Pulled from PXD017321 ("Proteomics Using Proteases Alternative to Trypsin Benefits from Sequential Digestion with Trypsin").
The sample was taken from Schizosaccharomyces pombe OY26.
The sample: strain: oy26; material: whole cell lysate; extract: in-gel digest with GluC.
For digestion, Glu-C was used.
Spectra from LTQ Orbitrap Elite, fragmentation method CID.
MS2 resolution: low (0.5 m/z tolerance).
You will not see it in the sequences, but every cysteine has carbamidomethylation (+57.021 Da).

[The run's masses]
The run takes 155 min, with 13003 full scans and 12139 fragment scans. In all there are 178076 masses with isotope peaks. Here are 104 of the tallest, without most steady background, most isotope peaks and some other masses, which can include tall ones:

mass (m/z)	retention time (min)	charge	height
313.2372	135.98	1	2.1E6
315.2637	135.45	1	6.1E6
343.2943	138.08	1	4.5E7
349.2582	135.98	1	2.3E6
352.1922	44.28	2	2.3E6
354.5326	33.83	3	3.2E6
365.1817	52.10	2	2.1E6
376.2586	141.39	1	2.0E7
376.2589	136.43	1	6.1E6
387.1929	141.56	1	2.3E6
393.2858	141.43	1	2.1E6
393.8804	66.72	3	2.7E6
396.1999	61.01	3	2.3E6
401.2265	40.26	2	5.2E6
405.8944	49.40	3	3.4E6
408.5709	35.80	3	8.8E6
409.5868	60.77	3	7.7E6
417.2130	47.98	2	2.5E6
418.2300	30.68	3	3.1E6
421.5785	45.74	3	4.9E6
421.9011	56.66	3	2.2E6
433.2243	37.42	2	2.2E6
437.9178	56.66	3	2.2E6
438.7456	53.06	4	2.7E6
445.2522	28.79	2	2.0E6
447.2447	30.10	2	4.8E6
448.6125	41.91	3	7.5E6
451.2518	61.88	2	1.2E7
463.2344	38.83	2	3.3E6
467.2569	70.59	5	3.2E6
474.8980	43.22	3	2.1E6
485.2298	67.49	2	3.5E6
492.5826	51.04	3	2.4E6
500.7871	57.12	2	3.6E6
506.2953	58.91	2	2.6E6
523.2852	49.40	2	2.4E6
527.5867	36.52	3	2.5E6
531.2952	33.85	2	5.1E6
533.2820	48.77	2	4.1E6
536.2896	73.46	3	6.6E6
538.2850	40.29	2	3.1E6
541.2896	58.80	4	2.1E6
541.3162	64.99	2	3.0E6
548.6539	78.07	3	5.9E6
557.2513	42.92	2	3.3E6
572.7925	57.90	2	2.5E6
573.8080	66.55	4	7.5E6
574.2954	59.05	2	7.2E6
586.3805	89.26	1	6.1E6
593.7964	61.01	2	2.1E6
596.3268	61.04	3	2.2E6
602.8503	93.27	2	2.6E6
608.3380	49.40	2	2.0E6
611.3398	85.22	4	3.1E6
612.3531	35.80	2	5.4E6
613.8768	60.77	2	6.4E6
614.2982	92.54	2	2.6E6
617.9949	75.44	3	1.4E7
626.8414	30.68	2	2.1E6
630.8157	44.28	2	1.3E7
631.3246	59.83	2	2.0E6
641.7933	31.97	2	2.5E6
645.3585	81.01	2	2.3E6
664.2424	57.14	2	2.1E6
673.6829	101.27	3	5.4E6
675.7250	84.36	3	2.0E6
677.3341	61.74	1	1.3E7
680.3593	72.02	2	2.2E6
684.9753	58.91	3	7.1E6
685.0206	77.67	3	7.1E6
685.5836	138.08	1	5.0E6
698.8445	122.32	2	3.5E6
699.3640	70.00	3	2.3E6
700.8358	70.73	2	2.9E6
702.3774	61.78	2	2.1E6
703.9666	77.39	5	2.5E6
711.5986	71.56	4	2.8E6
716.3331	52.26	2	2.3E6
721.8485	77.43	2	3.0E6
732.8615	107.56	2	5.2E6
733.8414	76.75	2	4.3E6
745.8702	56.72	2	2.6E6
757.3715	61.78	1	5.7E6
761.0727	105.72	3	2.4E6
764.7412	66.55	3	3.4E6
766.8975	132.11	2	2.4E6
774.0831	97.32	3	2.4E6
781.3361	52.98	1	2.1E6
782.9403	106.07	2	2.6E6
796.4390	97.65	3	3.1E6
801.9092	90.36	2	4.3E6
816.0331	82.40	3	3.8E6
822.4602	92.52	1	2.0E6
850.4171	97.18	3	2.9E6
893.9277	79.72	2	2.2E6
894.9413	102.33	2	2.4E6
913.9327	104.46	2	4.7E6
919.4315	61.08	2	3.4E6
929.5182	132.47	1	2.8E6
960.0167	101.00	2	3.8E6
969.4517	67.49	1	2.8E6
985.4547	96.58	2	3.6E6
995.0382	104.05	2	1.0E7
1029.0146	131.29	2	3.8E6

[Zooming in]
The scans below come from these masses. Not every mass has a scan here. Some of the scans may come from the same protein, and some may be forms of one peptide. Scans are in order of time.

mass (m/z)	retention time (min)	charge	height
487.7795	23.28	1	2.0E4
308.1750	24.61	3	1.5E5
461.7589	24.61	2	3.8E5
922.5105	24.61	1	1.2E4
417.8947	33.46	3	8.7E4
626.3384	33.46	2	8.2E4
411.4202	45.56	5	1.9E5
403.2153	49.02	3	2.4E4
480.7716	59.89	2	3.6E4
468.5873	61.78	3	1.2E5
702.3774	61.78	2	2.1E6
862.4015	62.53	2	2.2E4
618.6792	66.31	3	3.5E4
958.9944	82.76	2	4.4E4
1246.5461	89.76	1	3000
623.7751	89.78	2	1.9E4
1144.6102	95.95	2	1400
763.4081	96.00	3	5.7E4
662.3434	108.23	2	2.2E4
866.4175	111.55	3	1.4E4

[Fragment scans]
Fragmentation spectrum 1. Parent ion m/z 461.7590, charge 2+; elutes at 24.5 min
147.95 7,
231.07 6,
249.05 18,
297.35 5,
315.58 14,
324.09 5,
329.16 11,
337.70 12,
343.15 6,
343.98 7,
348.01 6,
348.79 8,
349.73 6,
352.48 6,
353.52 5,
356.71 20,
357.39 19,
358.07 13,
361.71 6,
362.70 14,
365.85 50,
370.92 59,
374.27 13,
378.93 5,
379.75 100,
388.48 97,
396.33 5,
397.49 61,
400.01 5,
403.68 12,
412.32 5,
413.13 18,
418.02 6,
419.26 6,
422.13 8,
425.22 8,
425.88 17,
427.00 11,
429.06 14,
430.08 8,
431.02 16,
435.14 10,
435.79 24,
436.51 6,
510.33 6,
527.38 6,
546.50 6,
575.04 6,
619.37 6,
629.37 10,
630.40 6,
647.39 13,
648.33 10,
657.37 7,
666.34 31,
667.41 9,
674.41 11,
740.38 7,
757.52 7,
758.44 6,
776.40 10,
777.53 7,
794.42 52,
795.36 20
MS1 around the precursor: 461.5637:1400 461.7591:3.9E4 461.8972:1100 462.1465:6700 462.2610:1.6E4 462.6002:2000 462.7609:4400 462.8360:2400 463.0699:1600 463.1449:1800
Interpreted peaks: y1 at 147.95, y2-H2O at 231.07, y2 at 249.05, b5 2+ at 337.70, b6 2+ at 388.48, b4 at 527.38, b5-NH3 at 657.37, y5 at 666.34, y5 M+1 at 667.41, b5 at 674.41, b6-H2O at 757.52, y6-H2O at 776.40, y6 at 794.42, y6 M+1 at 795.36
ID: KKRNFTE (secure)
Protein: Large ribosomal subunit protein uL1B (rpl101, O74836) (or a close relative)

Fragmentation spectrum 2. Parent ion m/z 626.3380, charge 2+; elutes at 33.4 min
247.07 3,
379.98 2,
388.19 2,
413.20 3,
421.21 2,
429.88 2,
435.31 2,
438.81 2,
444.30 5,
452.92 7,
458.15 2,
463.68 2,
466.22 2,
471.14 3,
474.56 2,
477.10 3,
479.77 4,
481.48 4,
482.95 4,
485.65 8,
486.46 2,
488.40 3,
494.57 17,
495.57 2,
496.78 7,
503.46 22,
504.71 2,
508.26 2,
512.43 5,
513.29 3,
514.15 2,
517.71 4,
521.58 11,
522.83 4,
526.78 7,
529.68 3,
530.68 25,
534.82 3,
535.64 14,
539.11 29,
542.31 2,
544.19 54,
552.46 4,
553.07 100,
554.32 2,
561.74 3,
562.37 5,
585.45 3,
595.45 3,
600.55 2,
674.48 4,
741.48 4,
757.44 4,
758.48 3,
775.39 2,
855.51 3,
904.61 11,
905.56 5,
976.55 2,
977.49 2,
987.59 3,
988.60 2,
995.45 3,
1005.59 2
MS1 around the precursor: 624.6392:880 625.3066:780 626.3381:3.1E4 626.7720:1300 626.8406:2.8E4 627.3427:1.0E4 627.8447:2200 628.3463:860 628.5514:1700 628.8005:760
Against scan 1, the neutral mass is about 329.16 Da heavier. Shared peaks include scan 1's b5. Shifted by that mass, divided by the ion's charge: that scan's b6 2+ to 553.07 (b9 2+ here), y1 to 477.10 (y4 here), y5 to 995.45 (y8 here).
Interpreted peaks: y2 at 247.07, b3 at 413.20, y4 at 477.10, b8 2+ at 503.46, b9 2+ at 553.07, b5 at 674.48, b6-H2O at 757.44, b7 at 904.61, b7 M+1 at 905.56, b8-H2O at 987.59, y8 at 995.45, b8 at 1005.59
ID: KKRNFTETVE (secure)
Protein: Large ribosomal subunit protein uL1B (rpl101, O74836) (or a close relative)

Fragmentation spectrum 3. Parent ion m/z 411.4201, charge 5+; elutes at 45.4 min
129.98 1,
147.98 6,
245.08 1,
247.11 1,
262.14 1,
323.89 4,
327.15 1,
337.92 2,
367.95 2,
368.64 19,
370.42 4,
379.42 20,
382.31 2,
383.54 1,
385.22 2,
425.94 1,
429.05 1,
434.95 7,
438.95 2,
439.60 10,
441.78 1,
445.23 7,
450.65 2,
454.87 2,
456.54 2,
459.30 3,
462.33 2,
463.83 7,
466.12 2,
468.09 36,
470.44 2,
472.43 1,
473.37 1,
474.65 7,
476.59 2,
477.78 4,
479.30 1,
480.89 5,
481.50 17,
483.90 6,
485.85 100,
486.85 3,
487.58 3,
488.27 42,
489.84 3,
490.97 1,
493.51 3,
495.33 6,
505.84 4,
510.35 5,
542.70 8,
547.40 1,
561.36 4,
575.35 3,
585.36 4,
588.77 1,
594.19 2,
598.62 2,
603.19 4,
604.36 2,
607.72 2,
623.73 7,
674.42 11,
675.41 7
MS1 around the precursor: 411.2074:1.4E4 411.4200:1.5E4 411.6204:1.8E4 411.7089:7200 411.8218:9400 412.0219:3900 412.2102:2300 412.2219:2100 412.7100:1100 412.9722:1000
Interpreted peaks: none made
ID: no reliable match

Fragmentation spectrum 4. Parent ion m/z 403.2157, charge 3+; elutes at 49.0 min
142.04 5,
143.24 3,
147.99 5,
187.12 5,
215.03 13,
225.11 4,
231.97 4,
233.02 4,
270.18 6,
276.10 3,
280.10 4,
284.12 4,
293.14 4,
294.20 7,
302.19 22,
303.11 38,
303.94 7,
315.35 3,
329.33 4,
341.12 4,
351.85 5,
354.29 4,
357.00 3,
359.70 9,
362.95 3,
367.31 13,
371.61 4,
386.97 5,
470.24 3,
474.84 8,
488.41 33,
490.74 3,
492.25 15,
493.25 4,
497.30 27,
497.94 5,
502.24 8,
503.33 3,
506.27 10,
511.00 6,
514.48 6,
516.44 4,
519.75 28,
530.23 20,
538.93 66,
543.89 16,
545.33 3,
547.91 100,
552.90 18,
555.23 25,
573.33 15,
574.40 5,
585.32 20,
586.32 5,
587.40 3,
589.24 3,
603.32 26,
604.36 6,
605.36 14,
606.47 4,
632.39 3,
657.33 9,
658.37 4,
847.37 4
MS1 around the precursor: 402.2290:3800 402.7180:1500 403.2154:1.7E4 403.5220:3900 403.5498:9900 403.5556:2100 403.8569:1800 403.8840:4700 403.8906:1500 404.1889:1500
Interpreted peaks: y1 at 147.99, a2 at 187.12, b2 at 215.03, y5 2+ at 302.19, b5 2+ at 303.11, b6 2+ at 351.85, y6 2+ at 359.70, y8-H2O 2+ at 488.41, y8 2+ at 497.30, y4 at 506.27, y9-H2O 2+ at 538.93, y9 2+ at 547.91, y5-H2O at 585.32, y5 at 603.32, y5 M+1 at 604.36, b5 at 605.36, b5 M+1 at 606.47
ID: ITKFDPTTRE (secure)
Protein: Thiol-specific monooxygenase (fmo1, Q9HFE4)

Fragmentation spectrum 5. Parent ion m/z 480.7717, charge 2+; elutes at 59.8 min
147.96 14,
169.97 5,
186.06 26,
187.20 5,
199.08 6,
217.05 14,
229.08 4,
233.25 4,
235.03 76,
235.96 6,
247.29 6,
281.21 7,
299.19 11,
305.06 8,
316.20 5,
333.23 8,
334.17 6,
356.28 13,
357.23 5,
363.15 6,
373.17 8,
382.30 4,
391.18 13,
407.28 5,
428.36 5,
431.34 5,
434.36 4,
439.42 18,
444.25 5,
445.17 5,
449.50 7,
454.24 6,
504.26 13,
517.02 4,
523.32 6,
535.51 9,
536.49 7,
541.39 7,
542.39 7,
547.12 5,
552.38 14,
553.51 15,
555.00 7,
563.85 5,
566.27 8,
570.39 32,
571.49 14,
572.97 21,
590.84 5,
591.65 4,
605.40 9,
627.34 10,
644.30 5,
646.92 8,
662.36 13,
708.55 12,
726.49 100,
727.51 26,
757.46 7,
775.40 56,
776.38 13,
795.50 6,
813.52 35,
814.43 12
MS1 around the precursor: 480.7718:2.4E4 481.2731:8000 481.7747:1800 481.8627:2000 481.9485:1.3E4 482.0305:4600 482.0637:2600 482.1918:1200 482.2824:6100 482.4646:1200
Interpreted peaks: y1 at 147.96, b2 at 186.06, y2-H2O at 217.05, y2 at 235.03, b3-H2O at 281.21, b3 at 299.19, y3-H2O at 316.20, y3 at 334.17, b4 at 356.28, y4-H2O at 373.17, y4 at 391.18, y5 at 504.26, a6 at 542.39, b6-H2O at 552.38, b6 at 570.39, b6 M+1 at 571.49, y6 at 605.40, b7 at 627.34, y7-H2O at 644.30, y7 at 662.36, b8 at 726.49, b8 M+1 at 727.51, y8-H2O at 757.46, y8 at 775.40, y8 M+1 at 776.38, b9-H2O at 795.50, b9 at 813.52, b9 M+1 at 814.43
ID: GKIGTLGVSE (secure)
Protein: Putative glutamate--cysteine ligase regulatory subunit (SPCC737.06c, O94246)

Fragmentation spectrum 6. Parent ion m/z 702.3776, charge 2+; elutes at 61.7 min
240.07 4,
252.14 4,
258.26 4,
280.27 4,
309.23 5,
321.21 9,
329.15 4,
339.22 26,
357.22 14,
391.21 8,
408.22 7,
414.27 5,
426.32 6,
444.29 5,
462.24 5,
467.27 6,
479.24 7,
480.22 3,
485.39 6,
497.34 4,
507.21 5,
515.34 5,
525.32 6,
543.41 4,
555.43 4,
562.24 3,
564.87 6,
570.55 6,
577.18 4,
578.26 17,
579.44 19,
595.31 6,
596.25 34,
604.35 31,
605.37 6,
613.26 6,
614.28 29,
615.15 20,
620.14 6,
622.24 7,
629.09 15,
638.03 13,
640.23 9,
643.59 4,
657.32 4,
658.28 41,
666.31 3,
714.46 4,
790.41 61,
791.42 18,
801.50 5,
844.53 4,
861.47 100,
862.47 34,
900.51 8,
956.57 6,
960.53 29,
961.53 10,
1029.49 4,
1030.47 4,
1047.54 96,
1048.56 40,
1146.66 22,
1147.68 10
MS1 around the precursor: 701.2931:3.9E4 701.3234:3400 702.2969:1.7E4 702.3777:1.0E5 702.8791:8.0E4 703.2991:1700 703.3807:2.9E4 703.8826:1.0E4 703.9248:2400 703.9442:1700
Interpreted peaks: b2-H2O at 240.07, b2 at 258.26, a3 at 329.15, b3-H2O at 339.22, b3 at 357.22, b4-H2O at 426.32, b4 at 444.29, a5 at 515.34, b5-H2O at 525.32, b5 at 543.41, b11 2+ at 579.44, b6-H2O at 596.25, y5 at 604.35, y5 M+1 at 605.37, b6 at 614.28, b12 2+ or y12-H2O 2+ at 629.09, y12 2+ at 638.03, y7 at 790.41, y7 M+1 at 791.42, y8 at 861.47, y8 M+1 at 862.47, b9 at 956.57, y9 at 960.53, y9 M+1 at 961.53, y10-H2O at 1029.49, y10 at 1047.54, y10 M+1 at 1048.56, y11 at 1146.66, y11 M+1 at 1147.68
ID: (ac)-SKVSVASVRSNVE (secure)
Protein: Large ribosomal subunit protein uL1B (rpl101, O74836)

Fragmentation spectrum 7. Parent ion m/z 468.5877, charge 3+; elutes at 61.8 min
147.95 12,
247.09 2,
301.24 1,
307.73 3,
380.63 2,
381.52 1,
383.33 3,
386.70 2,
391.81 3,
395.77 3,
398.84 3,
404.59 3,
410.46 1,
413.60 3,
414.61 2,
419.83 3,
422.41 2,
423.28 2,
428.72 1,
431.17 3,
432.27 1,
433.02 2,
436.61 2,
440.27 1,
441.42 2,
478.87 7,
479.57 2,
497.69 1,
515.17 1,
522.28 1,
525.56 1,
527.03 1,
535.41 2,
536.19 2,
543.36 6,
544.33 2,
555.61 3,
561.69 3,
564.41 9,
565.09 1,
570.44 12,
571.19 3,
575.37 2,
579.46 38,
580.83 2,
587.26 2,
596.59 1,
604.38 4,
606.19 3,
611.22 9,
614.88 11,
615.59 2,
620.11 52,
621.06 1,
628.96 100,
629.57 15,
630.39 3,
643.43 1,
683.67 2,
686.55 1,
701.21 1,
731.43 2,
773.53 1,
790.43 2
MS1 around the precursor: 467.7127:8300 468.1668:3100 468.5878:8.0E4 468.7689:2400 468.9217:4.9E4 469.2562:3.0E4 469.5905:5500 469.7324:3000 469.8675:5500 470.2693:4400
The same neutral mass as scan 6, in a different charge state and at about the same time. The peaks in common include that scan's b5, b11 2+, y5 and y7.
Interpreted peaks: y1 at 147.95, y2 at 247.09, b6 2+ at 307.73, y7 2+ at 395.77, b9 2+ at 478.87, b5 at 543.36, b5 M+1 at 544.33, b11-H2O 2+ at 570.44, b11 2+ at 579.46, y5-NH3 at 587.26, y5 at 604.38, b12-H2O 2+ at 620.11, b12 2+ at 628.96, y7 at 790.43
ID: (ac)-SKVSVASVRSNVE (secure)
Protein: Large ribosomal subunit protein uL1B (rpl101, O74836)

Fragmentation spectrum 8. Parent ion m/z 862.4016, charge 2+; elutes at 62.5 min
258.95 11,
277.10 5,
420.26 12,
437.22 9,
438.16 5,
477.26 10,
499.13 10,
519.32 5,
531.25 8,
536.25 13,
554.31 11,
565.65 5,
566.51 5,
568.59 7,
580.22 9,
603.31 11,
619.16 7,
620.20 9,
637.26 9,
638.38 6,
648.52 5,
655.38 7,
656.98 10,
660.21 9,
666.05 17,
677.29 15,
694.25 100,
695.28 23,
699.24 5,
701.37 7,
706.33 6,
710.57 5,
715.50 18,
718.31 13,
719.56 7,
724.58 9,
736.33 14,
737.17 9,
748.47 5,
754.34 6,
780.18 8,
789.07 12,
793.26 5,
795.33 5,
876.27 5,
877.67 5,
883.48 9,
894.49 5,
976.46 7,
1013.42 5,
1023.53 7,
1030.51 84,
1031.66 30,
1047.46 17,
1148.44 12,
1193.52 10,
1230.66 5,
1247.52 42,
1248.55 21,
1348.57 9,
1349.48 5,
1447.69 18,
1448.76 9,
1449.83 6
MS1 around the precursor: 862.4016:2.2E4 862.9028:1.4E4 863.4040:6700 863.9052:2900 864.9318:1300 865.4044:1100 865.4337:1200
Interpreted peaks: y2-H2O at 258.95, y2 at 277.10, y4 at 477.26, b5 at 531.25, y6 at 677.29, b6 at 694.25, b6 M+1 at 695.28, y7 at 748.47, b15 2+ at 789.07, b9 at 976.46, y10-NH3 at 1013.42, y10 at 1030.51, y10 M+1 at 1031.66, b10 at 1047.46, b11 at 1148.44, y11 at 1193.52, b12-NH3 at 1230.66, b12 at 1247.52, b12 M+1 at 1248.55, b13 at 1348.57, b13 M+1 at 1349.48, b14 at 1447.69, b14 M+1 at 1448.76
ID: NCKGAYPANATVTVEE (secure)
Protein: Probable guanine deaminase (SPCC1672.03c, O14057)

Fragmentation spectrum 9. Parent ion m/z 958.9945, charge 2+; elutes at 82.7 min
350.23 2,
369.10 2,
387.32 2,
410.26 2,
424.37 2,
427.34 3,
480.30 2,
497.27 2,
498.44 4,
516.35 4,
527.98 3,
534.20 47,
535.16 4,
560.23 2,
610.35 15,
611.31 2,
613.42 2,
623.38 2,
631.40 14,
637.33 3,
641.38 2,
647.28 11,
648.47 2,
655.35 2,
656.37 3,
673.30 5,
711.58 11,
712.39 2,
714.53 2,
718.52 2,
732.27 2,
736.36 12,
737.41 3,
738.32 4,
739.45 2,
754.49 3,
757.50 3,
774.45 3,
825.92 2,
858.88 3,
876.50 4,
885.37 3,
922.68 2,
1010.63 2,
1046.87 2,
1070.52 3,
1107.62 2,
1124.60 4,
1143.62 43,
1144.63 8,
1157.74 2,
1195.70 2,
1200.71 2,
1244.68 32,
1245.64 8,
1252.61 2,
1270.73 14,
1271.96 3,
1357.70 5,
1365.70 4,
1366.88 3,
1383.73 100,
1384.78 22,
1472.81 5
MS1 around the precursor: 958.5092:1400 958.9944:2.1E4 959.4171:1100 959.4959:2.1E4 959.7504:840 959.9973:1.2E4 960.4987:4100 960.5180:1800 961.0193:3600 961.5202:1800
Interpreted peaks: y3 at 350.23, y5 at 534.20, y5 M+1 at 535.16, b6 at 560.23, y6 at 647.28, y6 M+1 at 648.47, b7-H2O at 655.35, b7-NH3 at 656.37, b7 at 673.30, b8 at 774.45, b11 at 1070.52, y11 at 1143.62, y11 M+1 at 1144.63, y12 at 1244.68, y12 M+1 at 1245.64, b13-H2O at 1252.61, b13 at 1270.73, y13 at 1357.70, b14-H2O at 1365.70, b14-H2O M+1 at 1366.88, b14 at 1383.73, b14 M+1 at 1384.78, y14 at 1472.81
ID: TSANADITPKASLLPSTTE (secure)
Protein: Probable thymidylate synthase (SPAC15E1.04, Q9UTI7)

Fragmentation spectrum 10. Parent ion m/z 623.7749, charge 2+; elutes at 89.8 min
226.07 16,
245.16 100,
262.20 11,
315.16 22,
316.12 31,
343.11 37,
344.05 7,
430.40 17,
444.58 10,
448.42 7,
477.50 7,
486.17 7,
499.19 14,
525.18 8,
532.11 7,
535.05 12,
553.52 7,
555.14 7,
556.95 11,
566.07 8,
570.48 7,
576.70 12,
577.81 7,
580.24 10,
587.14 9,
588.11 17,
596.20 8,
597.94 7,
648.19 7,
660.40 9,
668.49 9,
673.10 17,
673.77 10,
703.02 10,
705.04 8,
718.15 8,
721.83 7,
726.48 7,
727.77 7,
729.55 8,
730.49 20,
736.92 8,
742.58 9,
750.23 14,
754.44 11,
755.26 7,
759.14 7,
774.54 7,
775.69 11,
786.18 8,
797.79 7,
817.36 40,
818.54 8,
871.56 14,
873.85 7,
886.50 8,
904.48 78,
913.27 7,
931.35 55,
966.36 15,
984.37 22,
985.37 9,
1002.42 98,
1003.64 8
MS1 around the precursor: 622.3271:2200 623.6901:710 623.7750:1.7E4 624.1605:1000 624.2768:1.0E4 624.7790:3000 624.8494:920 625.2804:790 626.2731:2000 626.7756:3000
Interpreted peaks: b2-H2O at 226.07, y2 at 245.16, a3 at 315.16, y3 at 316.12, b3 at 343.11, b4 at 430.40, y5 at 486.17, b5-H2O at 499.19, y7 at 730.49, y8 at 817.36, y8 M+1 at 818.54, y9 at 904.48, b9-H2O at 913.27, b9 at 931.35, b10-H2O at 984.37, b10 at 1002.42
ID: (ac)-SNVSSEDGIAPE (secure)
Protein: Protein phosphatase 1 regulatory subunit SDS22 (sds22, P22194)

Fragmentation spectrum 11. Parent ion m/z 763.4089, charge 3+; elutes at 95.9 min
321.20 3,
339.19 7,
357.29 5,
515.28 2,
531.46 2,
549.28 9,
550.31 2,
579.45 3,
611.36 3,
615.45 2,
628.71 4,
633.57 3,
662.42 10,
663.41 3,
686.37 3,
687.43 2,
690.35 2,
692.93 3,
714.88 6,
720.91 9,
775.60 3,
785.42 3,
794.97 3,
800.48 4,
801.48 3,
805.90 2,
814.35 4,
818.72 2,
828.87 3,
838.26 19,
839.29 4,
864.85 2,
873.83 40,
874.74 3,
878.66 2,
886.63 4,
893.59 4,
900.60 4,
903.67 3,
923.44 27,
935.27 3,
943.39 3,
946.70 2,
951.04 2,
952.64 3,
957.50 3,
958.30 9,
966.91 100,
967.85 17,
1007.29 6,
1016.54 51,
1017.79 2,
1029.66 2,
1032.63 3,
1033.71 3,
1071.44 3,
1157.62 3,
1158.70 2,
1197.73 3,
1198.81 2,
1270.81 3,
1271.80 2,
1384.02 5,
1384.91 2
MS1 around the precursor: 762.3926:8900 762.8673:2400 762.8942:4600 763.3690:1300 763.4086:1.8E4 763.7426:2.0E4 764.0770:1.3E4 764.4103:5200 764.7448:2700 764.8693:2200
Against scan 7, this peptide measures about 884.46 Da heavier. Shared peaks include scan 7's b11 2+. Shifted by that mass, divided by the ion's charge: that scan's y1 to 1032.63 (y9 here), y7 2+ to 838.26 (y15 2+ here).
Interpreted peaks: b3 at 357.29, y5 at 549.28, y5 M+1 at 550.31, b11 2+ at 579.45, y6 at 662.42, y6 M+1 at 663.41, y7 at 775.60, b8 at 800.48, y15 2+ at 838.26, y16 2+ at 873.83, y8 at 903.67, y17 2+ at 923.44, y18 2+ at 966.91, y9 at 1032.63, b11 at 1157.62, b11 M+1 at 1158.70
ID: (ac)-SKVSVASVRSNVEQILKGSEE (secure)
Protein: Large ribosomal subunit protein uL1B (rpl101, O74836)

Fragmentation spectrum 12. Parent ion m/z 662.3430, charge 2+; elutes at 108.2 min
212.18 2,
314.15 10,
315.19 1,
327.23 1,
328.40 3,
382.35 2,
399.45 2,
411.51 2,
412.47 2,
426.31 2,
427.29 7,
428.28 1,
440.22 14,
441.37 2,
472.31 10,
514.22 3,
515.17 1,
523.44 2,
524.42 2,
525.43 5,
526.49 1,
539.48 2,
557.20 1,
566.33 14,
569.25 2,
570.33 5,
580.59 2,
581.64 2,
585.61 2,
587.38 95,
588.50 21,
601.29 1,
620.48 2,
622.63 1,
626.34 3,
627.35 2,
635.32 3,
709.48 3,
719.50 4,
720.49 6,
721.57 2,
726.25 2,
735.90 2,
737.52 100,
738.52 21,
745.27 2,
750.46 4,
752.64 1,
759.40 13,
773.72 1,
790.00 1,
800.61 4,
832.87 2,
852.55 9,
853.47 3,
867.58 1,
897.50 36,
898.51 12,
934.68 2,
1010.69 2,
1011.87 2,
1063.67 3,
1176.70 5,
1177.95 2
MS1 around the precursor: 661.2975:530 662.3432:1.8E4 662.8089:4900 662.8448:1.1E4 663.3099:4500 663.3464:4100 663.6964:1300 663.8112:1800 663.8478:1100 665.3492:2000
Interpreted peaks: b3 at 314.15, a4 at 399.45, b4 at 427.29, b4 M+1 at 428.28, y4 at 472.31, y5-H2O at 569.25, y5-NH3 at 570.33, y5 at 587.38, y5 M+1 at 588.50, b6-H2O at 620.48, a7 at 709.48, b7-H2O at 719.50, b7-NH3 at 720.49, b7-NH3 M+1 at 721.57, b7 at 737.52, b7 M+1 at 738.52, b8 at 852.55, b8 M+1 at 853.47, y8 at 897.50, y8 M+1 at 898.51, b10 at 1063.67, b11 at 1176.70
ID: VDVLPNVDPNLE (secure)
Protein: Spindle pole body component alp14 (alp14, O94534)

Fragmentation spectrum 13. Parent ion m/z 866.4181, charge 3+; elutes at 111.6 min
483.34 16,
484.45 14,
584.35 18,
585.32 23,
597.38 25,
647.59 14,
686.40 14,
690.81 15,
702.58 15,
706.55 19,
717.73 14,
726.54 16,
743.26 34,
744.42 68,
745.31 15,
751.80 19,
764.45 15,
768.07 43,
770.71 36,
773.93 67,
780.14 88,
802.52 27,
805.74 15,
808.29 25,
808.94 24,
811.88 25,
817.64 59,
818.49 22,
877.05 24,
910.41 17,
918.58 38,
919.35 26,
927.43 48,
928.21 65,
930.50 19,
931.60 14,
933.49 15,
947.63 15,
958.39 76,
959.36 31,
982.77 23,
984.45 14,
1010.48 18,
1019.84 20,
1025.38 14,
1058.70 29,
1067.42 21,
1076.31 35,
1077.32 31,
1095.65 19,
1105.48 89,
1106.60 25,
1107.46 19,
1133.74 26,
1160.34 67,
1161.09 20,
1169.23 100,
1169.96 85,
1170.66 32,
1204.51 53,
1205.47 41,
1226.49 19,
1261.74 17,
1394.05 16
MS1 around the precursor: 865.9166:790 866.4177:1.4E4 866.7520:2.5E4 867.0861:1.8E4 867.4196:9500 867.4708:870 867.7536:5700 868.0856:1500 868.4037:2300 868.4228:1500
Interpreted peaks: b4 at 483.34, b5 at 584.35, b15 3+ at 585.32, b12-H2O 2+ at 686.40, y7 at 744.42, y7 M+1 at 745.31, b13 2+ or y20 3+ at 751.80, y21 3+ at 770.71, b21 3+ at 780.14, b14 2+ at 808.29, b22 3+ at 817.64, b15 2+ at 877.05, b16-H2O 2+ or y17-H2O 2+ at 918.58, b16 2+ or y17 2+ at 927.43, b8 at 958.39, b8 M+1 at 959.36, b18-H2O 2+ at 1010.48, b18 2+ at 1019.84, b19 2+ at 1076.31, y10 at 1095.65, b9 at 1105.48, b9 M+1 at 1106.60, b21 2+ at 1169.23, b10 at 1204.51, b10 M+1 at 1205.47
ID: (ac)-MDGHTCDVFVGKLIHTPSLGELE (secure)
Protein: Probable guanine deaminase (SPCC1672.03c, O14057)

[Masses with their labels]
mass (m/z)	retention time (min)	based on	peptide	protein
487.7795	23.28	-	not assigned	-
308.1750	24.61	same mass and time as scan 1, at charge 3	KKRNFTE	rpl101 (or a close relative)
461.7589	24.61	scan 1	KKRNFTE	rpl101 (or a close relative)
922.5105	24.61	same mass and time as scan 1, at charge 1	KKRNFTE	rpl101 (or a close relative)
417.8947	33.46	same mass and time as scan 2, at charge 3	KKRNFTETVE	rpl101 (or a close relative)
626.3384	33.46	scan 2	KKRNFTETVE	rpl101 (or a close relative)
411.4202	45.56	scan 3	not assigned	-
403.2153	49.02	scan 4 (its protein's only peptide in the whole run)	ITKFDPTTRE	fmo1 (rests on one peptide)
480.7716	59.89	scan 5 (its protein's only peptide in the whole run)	GKIGTLGVSE	SPCC737.06c (rests on one peptide)
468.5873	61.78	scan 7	(ac)-SKVSVASVRSNVE	rpl101
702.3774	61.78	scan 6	(ac)-SKVSVASVRSNVE	rpl101
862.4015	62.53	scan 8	NCKGAYPANATVTVEE	SPCC1672.03c
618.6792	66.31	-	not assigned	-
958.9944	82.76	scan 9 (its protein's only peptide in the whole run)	TSANADITPKASLLPSTTE	SPAC15E1.04 (rests on one peptide)
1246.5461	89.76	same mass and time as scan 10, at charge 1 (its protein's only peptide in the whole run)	(ac)-SNVSSEDGIAPE	sds22 (rests on one peptide)
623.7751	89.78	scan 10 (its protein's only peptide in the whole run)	(ac)-SNVSSEDGIAPE	sds22 (rests on one peptide)
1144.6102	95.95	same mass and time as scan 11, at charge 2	(ac)-SKVSVASVRSNVEQILKGSEE	rpl101
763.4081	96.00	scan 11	(ac)-SKVSVASVRSNVEQILKGSEE	rpl101
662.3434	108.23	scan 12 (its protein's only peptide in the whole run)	VDVLPNVDPNLE	alp14 (rests on one peptide)
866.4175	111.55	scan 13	(ac)-MDGHTCDVFVGKLIHTPSLGELE	SPCC1672.03c

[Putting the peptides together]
- Scans 1, 2, 6, 7 and 11: 4 peptides of Large ribosomal subunit protein uL1B (rpl101, O74836). These scans cover residues 2-32 of its 216 residues. 2 of the peptides could also come from a close relative.
- Scans 8 and 13: 2 peptides of Probable guanine deaminase (SPCC1672.03c, O14057). These scans cover residues 1-23 and 507-522 of its 527 residues.